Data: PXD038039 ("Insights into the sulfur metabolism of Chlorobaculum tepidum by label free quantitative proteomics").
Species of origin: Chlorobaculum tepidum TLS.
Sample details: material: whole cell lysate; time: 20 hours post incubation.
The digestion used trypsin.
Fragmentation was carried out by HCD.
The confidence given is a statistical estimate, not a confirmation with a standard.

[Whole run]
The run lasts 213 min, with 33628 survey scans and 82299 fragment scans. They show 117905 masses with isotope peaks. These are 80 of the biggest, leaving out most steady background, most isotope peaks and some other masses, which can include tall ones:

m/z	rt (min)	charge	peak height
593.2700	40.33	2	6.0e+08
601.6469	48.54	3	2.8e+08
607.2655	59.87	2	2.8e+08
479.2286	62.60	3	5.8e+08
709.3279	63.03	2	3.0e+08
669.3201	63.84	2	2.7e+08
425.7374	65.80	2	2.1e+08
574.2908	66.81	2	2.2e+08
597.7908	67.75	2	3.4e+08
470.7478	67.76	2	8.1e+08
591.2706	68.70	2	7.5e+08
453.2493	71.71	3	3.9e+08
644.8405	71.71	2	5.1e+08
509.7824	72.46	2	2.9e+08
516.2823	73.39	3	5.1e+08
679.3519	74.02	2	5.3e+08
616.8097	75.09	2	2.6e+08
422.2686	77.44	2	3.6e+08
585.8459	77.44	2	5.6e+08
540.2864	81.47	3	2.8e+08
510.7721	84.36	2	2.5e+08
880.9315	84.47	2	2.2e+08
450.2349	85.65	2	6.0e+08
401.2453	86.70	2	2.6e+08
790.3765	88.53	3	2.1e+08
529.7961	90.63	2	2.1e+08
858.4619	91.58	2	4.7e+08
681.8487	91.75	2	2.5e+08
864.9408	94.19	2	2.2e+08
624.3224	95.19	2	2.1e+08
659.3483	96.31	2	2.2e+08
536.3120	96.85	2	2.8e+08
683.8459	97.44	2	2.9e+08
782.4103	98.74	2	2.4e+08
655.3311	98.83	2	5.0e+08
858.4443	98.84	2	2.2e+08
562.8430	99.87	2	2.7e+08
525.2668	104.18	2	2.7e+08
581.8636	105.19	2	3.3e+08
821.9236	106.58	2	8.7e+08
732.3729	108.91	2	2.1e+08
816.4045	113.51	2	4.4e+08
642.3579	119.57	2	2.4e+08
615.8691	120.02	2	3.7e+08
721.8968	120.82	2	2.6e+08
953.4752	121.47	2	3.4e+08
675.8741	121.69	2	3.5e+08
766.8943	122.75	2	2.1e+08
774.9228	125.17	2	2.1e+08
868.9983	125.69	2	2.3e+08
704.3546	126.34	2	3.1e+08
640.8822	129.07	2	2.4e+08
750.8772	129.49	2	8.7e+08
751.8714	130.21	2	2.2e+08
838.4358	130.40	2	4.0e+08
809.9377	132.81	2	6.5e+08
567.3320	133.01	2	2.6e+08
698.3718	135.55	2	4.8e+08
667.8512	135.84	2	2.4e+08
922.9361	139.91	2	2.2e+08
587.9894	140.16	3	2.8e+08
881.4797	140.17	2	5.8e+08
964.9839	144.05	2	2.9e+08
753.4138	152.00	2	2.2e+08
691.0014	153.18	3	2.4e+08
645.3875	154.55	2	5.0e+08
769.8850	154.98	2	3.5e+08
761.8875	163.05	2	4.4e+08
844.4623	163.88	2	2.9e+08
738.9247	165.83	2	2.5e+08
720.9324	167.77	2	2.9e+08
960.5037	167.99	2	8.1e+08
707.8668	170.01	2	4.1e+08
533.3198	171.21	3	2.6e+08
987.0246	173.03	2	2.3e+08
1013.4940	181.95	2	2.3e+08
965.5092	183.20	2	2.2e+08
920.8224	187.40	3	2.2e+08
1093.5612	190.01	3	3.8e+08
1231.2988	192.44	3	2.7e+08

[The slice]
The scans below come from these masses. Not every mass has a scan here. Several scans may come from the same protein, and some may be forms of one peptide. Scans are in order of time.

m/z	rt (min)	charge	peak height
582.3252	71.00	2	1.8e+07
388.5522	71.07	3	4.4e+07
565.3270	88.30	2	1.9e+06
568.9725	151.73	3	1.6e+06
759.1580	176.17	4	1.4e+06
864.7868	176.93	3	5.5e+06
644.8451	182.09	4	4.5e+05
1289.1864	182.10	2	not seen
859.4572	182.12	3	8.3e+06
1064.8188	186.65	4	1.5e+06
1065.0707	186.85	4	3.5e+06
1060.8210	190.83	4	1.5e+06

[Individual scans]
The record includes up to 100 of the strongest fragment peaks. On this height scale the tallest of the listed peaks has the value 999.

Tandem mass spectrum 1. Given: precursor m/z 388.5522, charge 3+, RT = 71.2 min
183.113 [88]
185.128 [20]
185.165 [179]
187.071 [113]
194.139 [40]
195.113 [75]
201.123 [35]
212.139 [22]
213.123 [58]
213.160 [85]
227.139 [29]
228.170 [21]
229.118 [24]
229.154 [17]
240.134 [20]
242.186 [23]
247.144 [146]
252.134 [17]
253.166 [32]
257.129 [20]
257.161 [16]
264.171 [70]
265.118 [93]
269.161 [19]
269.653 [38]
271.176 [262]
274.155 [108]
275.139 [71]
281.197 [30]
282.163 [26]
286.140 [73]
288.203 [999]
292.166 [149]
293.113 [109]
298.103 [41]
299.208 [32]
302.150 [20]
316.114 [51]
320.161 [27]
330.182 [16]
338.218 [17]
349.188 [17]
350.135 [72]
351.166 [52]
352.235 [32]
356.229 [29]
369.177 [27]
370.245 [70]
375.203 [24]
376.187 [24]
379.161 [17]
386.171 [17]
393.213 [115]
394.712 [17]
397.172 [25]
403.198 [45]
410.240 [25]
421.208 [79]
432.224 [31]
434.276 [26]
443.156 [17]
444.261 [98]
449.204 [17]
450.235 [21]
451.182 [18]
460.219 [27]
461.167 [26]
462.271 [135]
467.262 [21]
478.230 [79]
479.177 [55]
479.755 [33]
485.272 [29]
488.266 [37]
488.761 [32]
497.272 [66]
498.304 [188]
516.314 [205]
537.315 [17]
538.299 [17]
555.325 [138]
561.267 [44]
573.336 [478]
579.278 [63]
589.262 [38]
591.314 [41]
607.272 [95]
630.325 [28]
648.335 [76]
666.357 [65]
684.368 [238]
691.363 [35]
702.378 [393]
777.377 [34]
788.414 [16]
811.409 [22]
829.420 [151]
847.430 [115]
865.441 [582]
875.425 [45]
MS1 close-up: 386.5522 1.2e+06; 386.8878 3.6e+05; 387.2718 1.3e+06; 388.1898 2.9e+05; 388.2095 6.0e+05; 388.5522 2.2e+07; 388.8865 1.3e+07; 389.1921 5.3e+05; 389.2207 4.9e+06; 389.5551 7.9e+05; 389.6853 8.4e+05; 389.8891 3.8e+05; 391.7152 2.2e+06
Leading candidate: GIKYEGEVIR (firm, 99%)
What each peak is: internal-VI-CO 185.17 | internal-EG 187.07 | y3^2 194.14 | internal-EV-CO 201.12 | internal-VI 213.16 | internal-EV 229.12 | internal-IK 242.19 | internal-KY-CO 264.17 | internal-YE-CO 265.12 | y2-NH3 271.18 | b3-H2O 281.20 | internal-GEV 286.14 | y2 288.20 | internal-KY 292.17 | internal-YE 293.11 | internal-EGE-H2O 298.10 | b3 299.21 | internal-EGE 316.11 | internal-YEG 350.14 | y3-NH3 370.25 | internal-KYE-H2O 403.20 | internal-KYE 421.21 | a4 434.28 | b4-H2O 444.26 | b4 462.27 | internal-KYEG 478.23 | internal-YEGE 479.18 | y8-H2O^2 488.27 | y8-NH3^2 488.76 | y8^2 497.27 | y4-H2O 498.30 | y4 516.31 | y5-H2O 555.33 | y5 573.34 | b5 591.31 | b6-H2O 630.33 | b6 648.34 | y6-H2O 684.37 | y6 702.38 | b7 777.38 | y7-H2O 847.43 | y7 865.44

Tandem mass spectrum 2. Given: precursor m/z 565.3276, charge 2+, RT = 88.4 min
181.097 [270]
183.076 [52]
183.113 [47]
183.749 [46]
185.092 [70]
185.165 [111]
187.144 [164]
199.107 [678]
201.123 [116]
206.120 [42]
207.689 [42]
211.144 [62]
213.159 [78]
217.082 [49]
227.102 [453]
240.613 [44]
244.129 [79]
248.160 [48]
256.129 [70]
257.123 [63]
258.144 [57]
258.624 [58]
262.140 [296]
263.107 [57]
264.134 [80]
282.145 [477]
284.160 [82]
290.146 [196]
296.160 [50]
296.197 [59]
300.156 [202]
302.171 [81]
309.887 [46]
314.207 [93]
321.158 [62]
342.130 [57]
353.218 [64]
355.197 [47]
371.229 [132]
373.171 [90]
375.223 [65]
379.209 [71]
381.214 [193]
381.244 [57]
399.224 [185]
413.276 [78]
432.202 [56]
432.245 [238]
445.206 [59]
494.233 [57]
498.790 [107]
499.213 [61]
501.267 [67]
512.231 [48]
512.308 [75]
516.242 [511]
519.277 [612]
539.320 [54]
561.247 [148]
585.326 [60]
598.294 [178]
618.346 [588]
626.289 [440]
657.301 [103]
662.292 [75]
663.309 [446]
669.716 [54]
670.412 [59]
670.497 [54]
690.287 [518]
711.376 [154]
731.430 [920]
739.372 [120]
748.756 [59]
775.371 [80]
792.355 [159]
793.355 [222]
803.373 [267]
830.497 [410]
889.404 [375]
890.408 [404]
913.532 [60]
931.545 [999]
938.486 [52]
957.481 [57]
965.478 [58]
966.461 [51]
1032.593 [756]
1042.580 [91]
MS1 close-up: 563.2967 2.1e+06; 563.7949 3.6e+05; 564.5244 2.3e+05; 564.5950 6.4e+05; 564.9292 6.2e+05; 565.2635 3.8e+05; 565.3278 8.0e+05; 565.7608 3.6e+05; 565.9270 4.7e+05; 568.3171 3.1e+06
Leading candidate: PTTVLVSGIDK (firm, 99%)
What each peak is: b2-H2O 181.10 | internal-TV-H2O 183.11 | internal-VL-CO 185.17 | b2 199.11 | internal-TV 201.12 | internal-VL 213.16 | y2-H2O 244.13 | internal-SGI 258.14 | y2 262.14 | b3-H2O 282.15 | internal-TTV-H2O 284.16 | internal-TVL-H2O 296.20 | b3 300.16 | internal-TTV 302.17 | internal-TVL 314.21 | a4 371.23 | internal-SGID 373.17 | y3 375.22 | b4-H2O 381.21 | b4 399.22 | internal-TVLV 413.28 | y4 432.25 | y5-H2O 501.27 | b5 512.31 | y5 519.28 | y6 618.35 | y7 731.43 | y8 830.50 | y9-H2O 913.53 | y9 931.55 | y10 1032.59

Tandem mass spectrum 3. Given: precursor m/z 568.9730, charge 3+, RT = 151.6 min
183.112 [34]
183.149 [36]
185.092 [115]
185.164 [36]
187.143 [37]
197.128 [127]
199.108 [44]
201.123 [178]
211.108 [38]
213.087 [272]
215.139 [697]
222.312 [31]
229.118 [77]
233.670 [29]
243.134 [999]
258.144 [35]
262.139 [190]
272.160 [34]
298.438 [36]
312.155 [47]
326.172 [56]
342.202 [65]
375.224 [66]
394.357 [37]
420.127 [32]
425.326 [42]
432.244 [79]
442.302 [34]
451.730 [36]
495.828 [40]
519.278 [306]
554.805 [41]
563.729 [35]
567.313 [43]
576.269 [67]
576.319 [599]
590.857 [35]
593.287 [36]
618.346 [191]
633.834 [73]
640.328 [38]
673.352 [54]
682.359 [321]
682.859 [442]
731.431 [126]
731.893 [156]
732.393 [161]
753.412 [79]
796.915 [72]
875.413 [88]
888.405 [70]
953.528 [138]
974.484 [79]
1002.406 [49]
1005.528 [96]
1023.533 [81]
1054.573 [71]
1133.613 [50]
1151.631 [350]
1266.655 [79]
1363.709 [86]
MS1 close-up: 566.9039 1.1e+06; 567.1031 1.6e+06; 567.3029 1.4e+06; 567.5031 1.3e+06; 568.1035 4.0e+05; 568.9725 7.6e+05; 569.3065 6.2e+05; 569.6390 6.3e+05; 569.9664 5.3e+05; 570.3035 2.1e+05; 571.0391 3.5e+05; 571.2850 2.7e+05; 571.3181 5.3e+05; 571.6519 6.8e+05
Leading candidate: no confident match

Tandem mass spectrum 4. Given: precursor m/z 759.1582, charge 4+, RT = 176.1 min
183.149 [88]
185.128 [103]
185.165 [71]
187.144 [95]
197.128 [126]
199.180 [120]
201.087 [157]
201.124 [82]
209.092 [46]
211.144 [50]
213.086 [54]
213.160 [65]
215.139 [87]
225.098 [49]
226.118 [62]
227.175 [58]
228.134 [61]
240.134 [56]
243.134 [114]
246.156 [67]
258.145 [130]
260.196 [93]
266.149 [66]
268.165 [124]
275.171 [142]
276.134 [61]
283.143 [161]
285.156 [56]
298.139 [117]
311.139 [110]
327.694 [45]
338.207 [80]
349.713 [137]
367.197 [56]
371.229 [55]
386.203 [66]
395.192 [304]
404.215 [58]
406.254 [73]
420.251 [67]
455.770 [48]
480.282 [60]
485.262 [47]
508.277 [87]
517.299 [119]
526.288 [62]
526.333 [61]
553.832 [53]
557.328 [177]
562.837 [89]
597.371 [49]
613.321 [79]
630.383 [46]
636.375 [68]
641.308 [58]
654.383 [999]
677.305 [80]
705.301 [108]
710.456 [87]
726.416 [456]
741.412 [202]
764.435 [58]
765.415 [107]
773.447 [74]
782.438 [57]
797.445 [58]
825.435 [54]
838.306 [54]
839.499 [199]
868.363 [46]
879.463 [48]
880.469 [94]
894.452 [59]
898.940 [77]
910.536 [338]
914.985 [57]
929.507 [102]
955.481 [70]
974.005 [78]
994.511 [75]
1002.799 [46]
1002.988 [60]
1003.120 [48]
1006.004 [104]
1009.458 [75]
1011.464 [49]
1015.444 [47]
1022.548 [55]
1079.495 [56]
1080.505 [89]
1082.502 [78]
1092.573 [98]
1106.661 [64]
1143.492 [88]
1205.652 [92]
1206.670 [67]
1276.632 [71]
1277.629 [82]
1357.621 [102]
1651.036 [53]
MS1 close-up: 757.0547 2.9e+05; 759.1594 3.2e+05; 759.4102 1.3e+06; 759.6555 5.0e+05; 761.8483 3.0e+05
Leading candidate: AELKGNLLALTLGYSHM(ox)IYFQPPAEIK (firm, 99%)
What each peak is: b2 201.09 | y2 260.20 | internal-PPA 266.15 | internal-GNL 285.16 | internal-PAE 298.14 | y6^2 327.69 | y3-H2O 371.23 | internal-PPAE 395.19 | b8^2 420.25 | b9^2 455.77 | internal-PPAEI 508.28 | b11-H2O^2 553.83 | y5 557.33 | b11^2 562.84 | y6-H2O 636.38 | y6 654.38 | b7 726.42 | y7-H2O 764.44 | y7-NH3 765.42 | y7 782.44 | b8 839.50 | y15^2 898.94 | b9 910.54 | b17^2 914.99 | y8 929.51 | y16^2 955.48 | y17-CH4SO^2 974.01 | y17^2 1006.00 | y9 1092.57 | b11-H2O 1106.66 | y10 1205.65

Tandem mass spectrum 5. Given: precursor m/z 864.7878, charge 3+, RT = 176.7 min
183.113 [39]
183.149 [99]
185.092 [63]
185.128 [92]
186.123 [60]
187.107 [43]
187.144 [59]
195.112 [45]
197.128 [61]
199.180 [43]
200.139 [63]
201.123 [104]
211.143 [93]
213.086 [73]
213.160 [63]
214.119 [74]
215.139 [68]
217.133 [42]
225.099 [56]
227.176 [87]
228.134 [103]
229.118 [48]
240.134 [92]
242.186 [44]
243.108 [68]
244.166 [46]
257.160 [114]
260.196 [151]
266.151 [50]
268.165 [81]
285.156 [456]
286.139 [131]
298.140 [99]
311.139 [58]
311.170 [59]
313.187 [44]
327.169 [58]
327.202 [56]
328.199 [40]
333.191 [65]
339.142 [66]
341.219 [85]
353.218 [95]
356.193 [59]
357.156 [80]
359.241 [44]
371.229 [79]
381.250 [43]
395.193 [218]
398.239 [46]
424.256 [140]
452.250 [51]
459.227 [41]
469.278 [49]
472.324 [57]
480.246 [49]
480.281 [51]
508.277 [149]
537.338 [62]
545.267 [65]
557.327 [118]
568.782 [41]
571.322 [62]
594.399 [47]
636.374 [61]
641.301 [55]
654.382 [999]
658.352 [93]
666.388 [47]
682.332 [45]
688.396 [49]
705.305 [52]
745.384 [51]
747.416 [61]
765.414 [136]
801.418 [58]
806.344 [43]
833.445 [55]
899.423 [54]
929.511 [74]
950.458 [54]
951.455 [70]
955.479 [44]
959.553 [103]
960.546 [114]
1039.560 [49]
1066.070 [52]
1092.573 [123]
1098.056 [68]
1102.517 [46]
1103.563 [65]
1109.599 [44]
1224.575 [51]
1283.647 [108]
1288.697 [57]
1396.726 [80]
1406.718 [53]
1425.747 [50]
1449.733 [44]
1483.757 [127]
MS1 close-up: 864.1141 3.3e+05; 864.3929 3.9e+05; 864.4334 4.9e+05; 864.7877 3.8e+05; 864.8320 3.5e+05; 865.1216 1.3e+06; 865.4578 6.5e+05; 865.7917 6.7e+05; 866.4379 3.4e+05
Against scan 4, this peptide measures about 441.26 Da lighter. Shared peaks include scan 4's y2, y5, y6, y8, y9 and y16^2. Moved by the same mass: scan 4's b7 to 285.16 (b3 here), b8 to 398.24 (b4 here), b9 to 469.28 (b5 here).
Leading candidate: GNLLALTLGYSHM(ox)IYFQPPAEIK (good, 90%)
What each peak is: y2-H2O 242.19 | a3 257.16 | y2 260.20 | internal-PPA 266.15 | b3 285.16 | internal-PAE 298.14 | internal-NLL 341.22 | y3-H2O 371.23 | internal-PPAE 395.19 | b4 398.24 | b5-NH3 452.25 | b5 469.28 | internal-PPAEI 508.28 | y5 557.33 | y6-H2O 636.37 | y6 654.38 | b7-NH3 666.39 | y12^2 745.38 | y7-NH3 765.41 | y8 929.51 | y16^2 955.48 | y19-CH4SO^2 1066.07 | y9 1092.57 | y19^2 1098.06 | y11-CH4SO 1288.70 | y12-CH4SO 1425.75 | b14-NH3 1483.76
Probably mixed in: KVGVPILGLVENM(ox)SWYELPDGTR, charge 3, m/z 863.78; its peaks: y3 333.19 | y5 545.27 | b6 594.40 | y6 658.35 | y8 950.46

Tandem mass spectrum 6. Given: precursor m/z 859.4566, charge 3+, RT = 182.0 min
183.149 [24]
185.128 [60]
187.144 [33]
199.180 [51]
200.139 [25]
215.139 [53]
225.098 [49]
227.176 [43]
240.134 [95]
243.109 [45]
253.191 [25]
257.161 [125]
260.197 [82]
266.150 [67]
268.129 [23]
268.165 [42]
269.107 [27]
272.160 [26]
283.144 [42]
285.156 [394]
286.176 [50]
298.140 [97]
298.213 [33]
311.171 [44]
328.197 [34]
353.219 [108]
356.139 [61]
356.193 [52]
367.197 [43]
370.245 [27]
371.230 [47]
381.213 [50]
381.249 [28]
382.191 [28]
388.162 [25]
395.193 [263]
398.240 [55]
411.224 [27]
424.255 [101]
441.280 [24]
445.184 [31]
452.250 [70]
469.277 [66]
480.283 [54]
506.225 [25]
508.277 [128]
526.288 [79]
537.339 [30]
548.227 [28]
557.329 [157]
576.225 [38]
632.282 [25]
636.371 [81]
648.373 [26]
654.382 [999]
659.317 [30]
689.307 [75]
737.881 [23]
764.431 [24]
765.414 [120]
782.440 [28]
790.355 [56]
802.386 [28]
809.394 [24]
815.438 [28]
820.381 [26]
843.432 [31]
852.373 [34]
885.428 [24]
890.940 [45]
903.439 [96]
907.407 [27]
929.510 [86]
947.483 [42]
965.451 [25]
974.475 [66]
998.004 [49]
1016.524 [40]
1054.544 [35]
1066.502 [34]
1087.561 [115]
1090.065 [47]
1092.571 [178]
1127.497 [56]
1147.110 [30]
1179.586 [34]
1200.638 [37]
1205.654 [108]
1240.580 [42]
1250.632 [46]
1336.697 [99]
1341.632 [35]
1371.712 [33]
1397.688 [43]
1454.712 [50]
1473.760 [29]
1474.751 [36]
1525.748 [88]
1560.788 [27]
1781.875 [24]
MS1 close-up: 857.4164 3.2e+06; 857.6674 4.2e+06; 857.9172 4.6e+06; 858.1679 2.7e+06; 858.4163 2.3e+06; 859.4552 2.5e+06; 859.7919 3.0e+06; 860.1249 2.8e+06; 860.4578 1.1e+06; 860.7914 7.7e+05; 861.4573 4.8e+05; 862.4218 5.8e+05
Against scan 5, this peptide measures about 15.99 Da lighter. Shared peaks include that scan's b3, b4, b5, y2, y5, y6, y8 and y9. Moved by the same mass, divided by the ion's charge: that scan's y16^2 to 947.48, y19^2 to 1090.07.
Leading candidate: GNLLALTLGYSHMIYFQPPAEIK (firm, 99%)
What each peak is: internal-LA 185.13 | internal-LT-CO 187.14 | internal-LL-CO 199.18 | internal-LT 215.14 | internal-SH 225.10 | internal-LL 227.18 | a3 257.16 | y2 260.20 | internal-PPA 266.15 | b3-NH3 268.13 | internal-ALT-H2O 268.17 | internal-HM 269.11 | internal-TLG 272.16 | b3 285.16 | internal-ALT 286.18 | internal-PAE 298.14 | internal-LLA 298.21 | internal-SHM 356.14 | a4 370.25 | y3-H2O 371.23 | b4-NH3 381.21 | internal-HMI 382.19 | internal-YSH 388.16 | internal-PPAE 395.19 | b4 398.24 | internal-PAEI 411.22 | a5 441.28 | internal-GYSH 445.18 | b5-NH3 452.25 | b5 469.28 | internal-PPAEI 508.28 | y5 557.33 | y6-H2O 636.37 | y6 654.38 | y7-H2O 764.43 | y7-NH3 765.41 | y7 782.44 | y15^2 890.94 | y8 929.51 | y16^2 947.48 | y17^2 998.00 | y18^2 1054.54 | y19^2 1090.07 | y9 1092.57 | y10 1205.65 | y11 1336.70 | b13 1371.71 | y12 1473.76 | y13 1560.79

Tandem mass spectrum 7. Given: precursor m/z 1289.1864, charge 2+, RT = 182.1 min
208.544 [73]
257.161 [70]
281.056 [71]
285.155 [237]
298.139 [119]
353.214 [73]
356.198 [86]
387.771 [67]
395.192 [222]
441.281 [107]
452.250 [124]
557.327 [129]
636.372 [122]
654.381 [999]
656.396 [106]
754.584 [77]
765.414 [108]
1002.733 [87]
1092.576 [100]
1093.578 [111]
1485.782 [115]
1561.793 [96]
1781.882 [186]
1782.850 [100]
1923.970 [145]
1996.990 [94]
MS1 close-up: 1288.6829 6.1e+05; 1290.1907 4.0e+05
Leading candidate: GNLLALTLGYSHMIYFQPPAEIK selected as M+1 (tentative, 55%)
What each peak is: a3 257.16 | b3 285.16 | internal-PAE 298.14 | internal-PPAE 395.19 | b5-NH3 452.25 | y5 557.33 | y6-H2O 636.37 | y6 654.38 | y7-NH3 765.41 | y9 1092.58 | y9 13C 1093.58

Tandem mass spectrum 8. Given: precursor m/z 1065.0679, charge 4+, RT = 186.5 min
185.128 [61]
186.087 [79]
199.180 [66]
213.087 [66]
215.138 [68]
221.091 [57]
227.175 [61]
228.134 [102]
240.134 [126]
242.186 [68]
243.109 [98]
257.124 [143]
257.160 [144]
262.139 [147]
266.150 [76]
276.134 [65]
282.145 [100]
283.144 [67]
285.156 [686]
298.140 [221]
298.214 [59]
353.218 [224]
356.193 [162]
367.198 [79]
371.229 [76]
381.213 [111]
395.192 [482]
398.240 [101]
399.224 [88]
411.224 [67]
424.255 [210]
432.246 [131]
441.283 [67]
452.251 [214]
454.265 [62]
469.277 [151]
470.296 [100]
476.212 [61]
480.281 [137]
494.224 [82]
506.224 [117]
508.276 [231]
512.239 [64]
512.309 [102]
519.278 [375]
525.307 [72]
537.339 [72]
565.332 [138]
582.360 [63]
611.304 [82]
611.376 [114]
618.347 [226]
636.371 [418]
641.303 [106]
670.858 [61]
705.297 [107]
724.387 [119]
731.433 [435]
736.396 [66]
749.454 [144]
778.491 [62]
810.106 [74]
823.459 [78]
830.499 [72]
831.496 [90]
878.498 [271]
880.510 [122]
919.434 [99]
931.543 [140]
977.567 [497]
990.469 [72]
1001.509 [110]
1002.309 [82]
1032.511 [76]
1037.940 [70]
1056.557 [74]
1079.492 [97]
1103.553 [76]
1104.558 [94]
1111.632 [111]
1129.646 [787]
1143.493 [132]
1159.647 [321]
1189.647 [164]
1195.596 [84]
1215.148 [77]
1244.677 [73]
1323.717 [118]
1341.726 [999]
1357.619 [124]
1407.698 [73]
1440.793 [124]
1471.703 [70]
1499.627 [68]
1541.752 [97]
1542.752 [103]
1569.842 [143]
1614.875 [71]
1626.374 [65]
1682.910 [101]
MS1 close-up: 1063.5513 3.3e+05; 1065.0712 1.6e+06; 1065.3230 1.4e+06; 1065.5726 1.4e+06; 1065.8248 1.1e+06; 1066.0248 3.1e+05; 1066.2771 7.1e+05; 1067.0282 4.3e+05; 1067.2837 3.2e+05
Leading candidate: GNLLALTLGYSHM(ox)IYFQPPAEIKIEVPDPTTVLVSGIDK selected as M+1 (fair, 80%) / GNLLALTLGYSHM(ox)IYFQ(deam)PPAEIKIEVPDPTTVLVSGIDK (speculative, 5%)
What each peak is for the leading candidate: internal-LA 185.13 | internal-LL-CO 199.18 | internal-PD 213.09 | internal-LT 215.14 | internal-GY 221.09 | internal-LL 227.18 | internal-NL 228.13 | internal-IK 242.19 | a3 257.16 | y2 262.14 | internal-PPA 266.15 | internal-FQ 276.13 | b3 285.16 | internal-PAE 298.14 | internal-LLA 298.21 | internal-EIK-H2O 353.22 | internal-EIK 371.23 | b4-NH3 381.21 | internal-PPAE 395.19 | b4 398.24 | internal-PTTV 399.22 | internal-PAEI 411.22 | y4 432.25 | a5 441.28 | b5-NH3 452.25 | b5 469.28 | internal-KIEV 470.30 | internal-PPAEI 508.28 | internal-PDPTT 512.24 | internal-PTTVL 512.31 | y5 519.28 | y11^2 565.33 | b6 582.36 | internal-PDPTTV 611.30 | internal-PTTVLV 611.38 | y6 618.35 | internal-PPAEIK 636.37 | y7 731.43 | y8 830.50 | y8 13C 831.50 | y9 931.54 | y11-H2O 1111.63 | y11 1129.65 | y22^2 1159.65 | y12 1244.68 | y13-H2O 1323.72 | y13 1341.73 | y14 1440.79 | y15 1569.84 | y16 1682.91

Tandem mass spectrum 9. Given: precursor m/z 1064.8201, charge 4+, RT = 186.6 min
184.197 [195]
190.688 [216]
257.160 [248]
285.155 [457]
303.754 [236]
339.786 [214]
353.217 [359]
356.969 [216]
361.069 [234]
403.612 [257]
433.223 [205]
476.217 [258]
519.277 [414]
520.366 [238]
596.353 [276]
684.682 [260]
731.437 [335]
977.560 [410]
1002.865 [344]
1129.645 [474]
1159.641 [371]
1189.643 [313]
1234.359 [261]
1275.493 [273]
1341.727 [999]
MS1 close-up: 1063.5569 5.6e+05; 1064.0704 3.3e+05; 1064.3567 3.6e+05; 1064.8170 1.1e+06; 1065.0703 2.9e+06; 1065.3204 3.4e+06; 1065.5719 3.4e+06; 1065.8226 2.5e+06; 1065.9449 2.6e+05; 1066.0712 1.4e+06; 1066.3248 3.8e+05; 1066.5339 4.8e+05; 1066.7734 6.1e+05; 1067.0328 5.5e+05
Leading candidate: GNLLALTLGYSHM(ox)IYFQPPAEIKIEVPDPTTVLVSGIDK (tentative, 60%)
What each peak is: a3 257.16 | b3 285.16 | y5 519.28 | y7 731.44 | y11 1129.65 | y22^2 1159.64 | y13 1341.73

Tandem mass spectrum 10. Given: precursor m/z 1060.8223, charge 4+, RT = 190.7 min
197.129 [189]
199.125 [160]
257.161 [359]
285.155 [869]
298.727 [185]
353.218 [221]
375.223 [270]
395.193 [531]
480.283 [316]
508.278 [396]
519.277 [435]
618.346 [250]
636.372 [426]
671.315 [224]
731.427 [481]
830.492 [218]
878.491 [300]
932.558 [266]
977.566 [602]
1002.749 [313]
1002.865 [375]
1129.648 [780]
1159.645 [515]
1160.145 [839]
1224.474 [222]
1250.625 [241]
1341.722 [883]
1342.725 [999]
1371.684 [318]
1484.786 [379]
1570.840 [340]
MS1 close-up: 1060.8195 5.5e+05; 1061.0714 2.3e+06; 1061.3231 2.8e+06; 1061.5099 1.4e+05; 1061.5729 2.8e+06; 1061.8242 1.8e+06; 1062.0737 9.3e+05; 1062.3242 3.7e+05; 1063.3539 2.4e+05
Relative to scan 2, this peptide measures about 3110.62 Da heavier. Recurring here: that scan's y3, y5, y6, y7 and y8.
Leading candidate: GNLLALTLGYSHMIYFQPPAEIKIEVPDPTTVLVSGIDK (good, 90%)
What each peak is: internal-VP 197.13 | a3 257.16 | b3 285.16 | y3 375.22 | internal-PPAE 395.19 | internal-PPAEI 508.28 | y5 519.28 | y6 618.35 | internal-PPAEIK 636.37 | y7 731.43 | y8 830.49 | y11 1129.65 | y22^2 1159.65 | y22^2 13C 1160.15 | y13 1341.72 | y13 13C 1342.73 | b14 1484.79

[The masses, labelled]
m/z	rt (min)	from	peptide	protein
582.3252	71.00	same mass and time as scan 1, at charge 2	GIKYEGEVIR	rplF
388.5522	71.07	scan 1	GIKYEGEVIR	rplF
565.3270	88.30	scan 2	PTTVLVSGIDK	rplF
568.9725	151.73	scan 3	unknown	-
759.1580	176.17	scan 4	AELKGNLLALTLGYSHM(ox)IYFQPPAEIK	rplF
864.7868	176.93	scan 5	GNLLALTLGYSHM(ox)IYFQPPAEIK	rplF
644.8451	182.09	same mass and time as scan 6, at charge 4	GNLLALTLGYSHMIYFQPPAEIK	rplF
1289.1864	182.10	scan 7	GNLLALTLGYSHMIYFQPPAEIK selected as M+1 (uncertain)	rplF, if the peptide is right
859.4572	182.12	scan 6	GNLLALTLGYSHMIYFQPPAEIK	rplF
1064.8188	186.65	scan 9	GNLLALTLGYSHM(ox)IYFQPPAEIKIEVPDPTTVLVSGIDK (uncertain)	rplF, if the peptide is right
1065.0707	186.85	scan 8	GNLLALTLGYSHM(ox)IYFQPPAEIKIEVPDPTTVLVSGIDK selected as M+1 (uncertain)	rplF
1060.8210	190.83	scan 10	GNLLALTLGYSHMIYFQPPAEIKIEVPDPTTVLVSGIDK	rplF

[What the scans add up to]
- Scans 1, 2, 4, 5, 6, 8 and 10: 5 peptides of Large ribosomal subunit protein uL6 (rplF, Q8KAI6). These scans cover residues 96-138 and 161-170 of its 179 residues. Scans 7 and 9 may belong here too.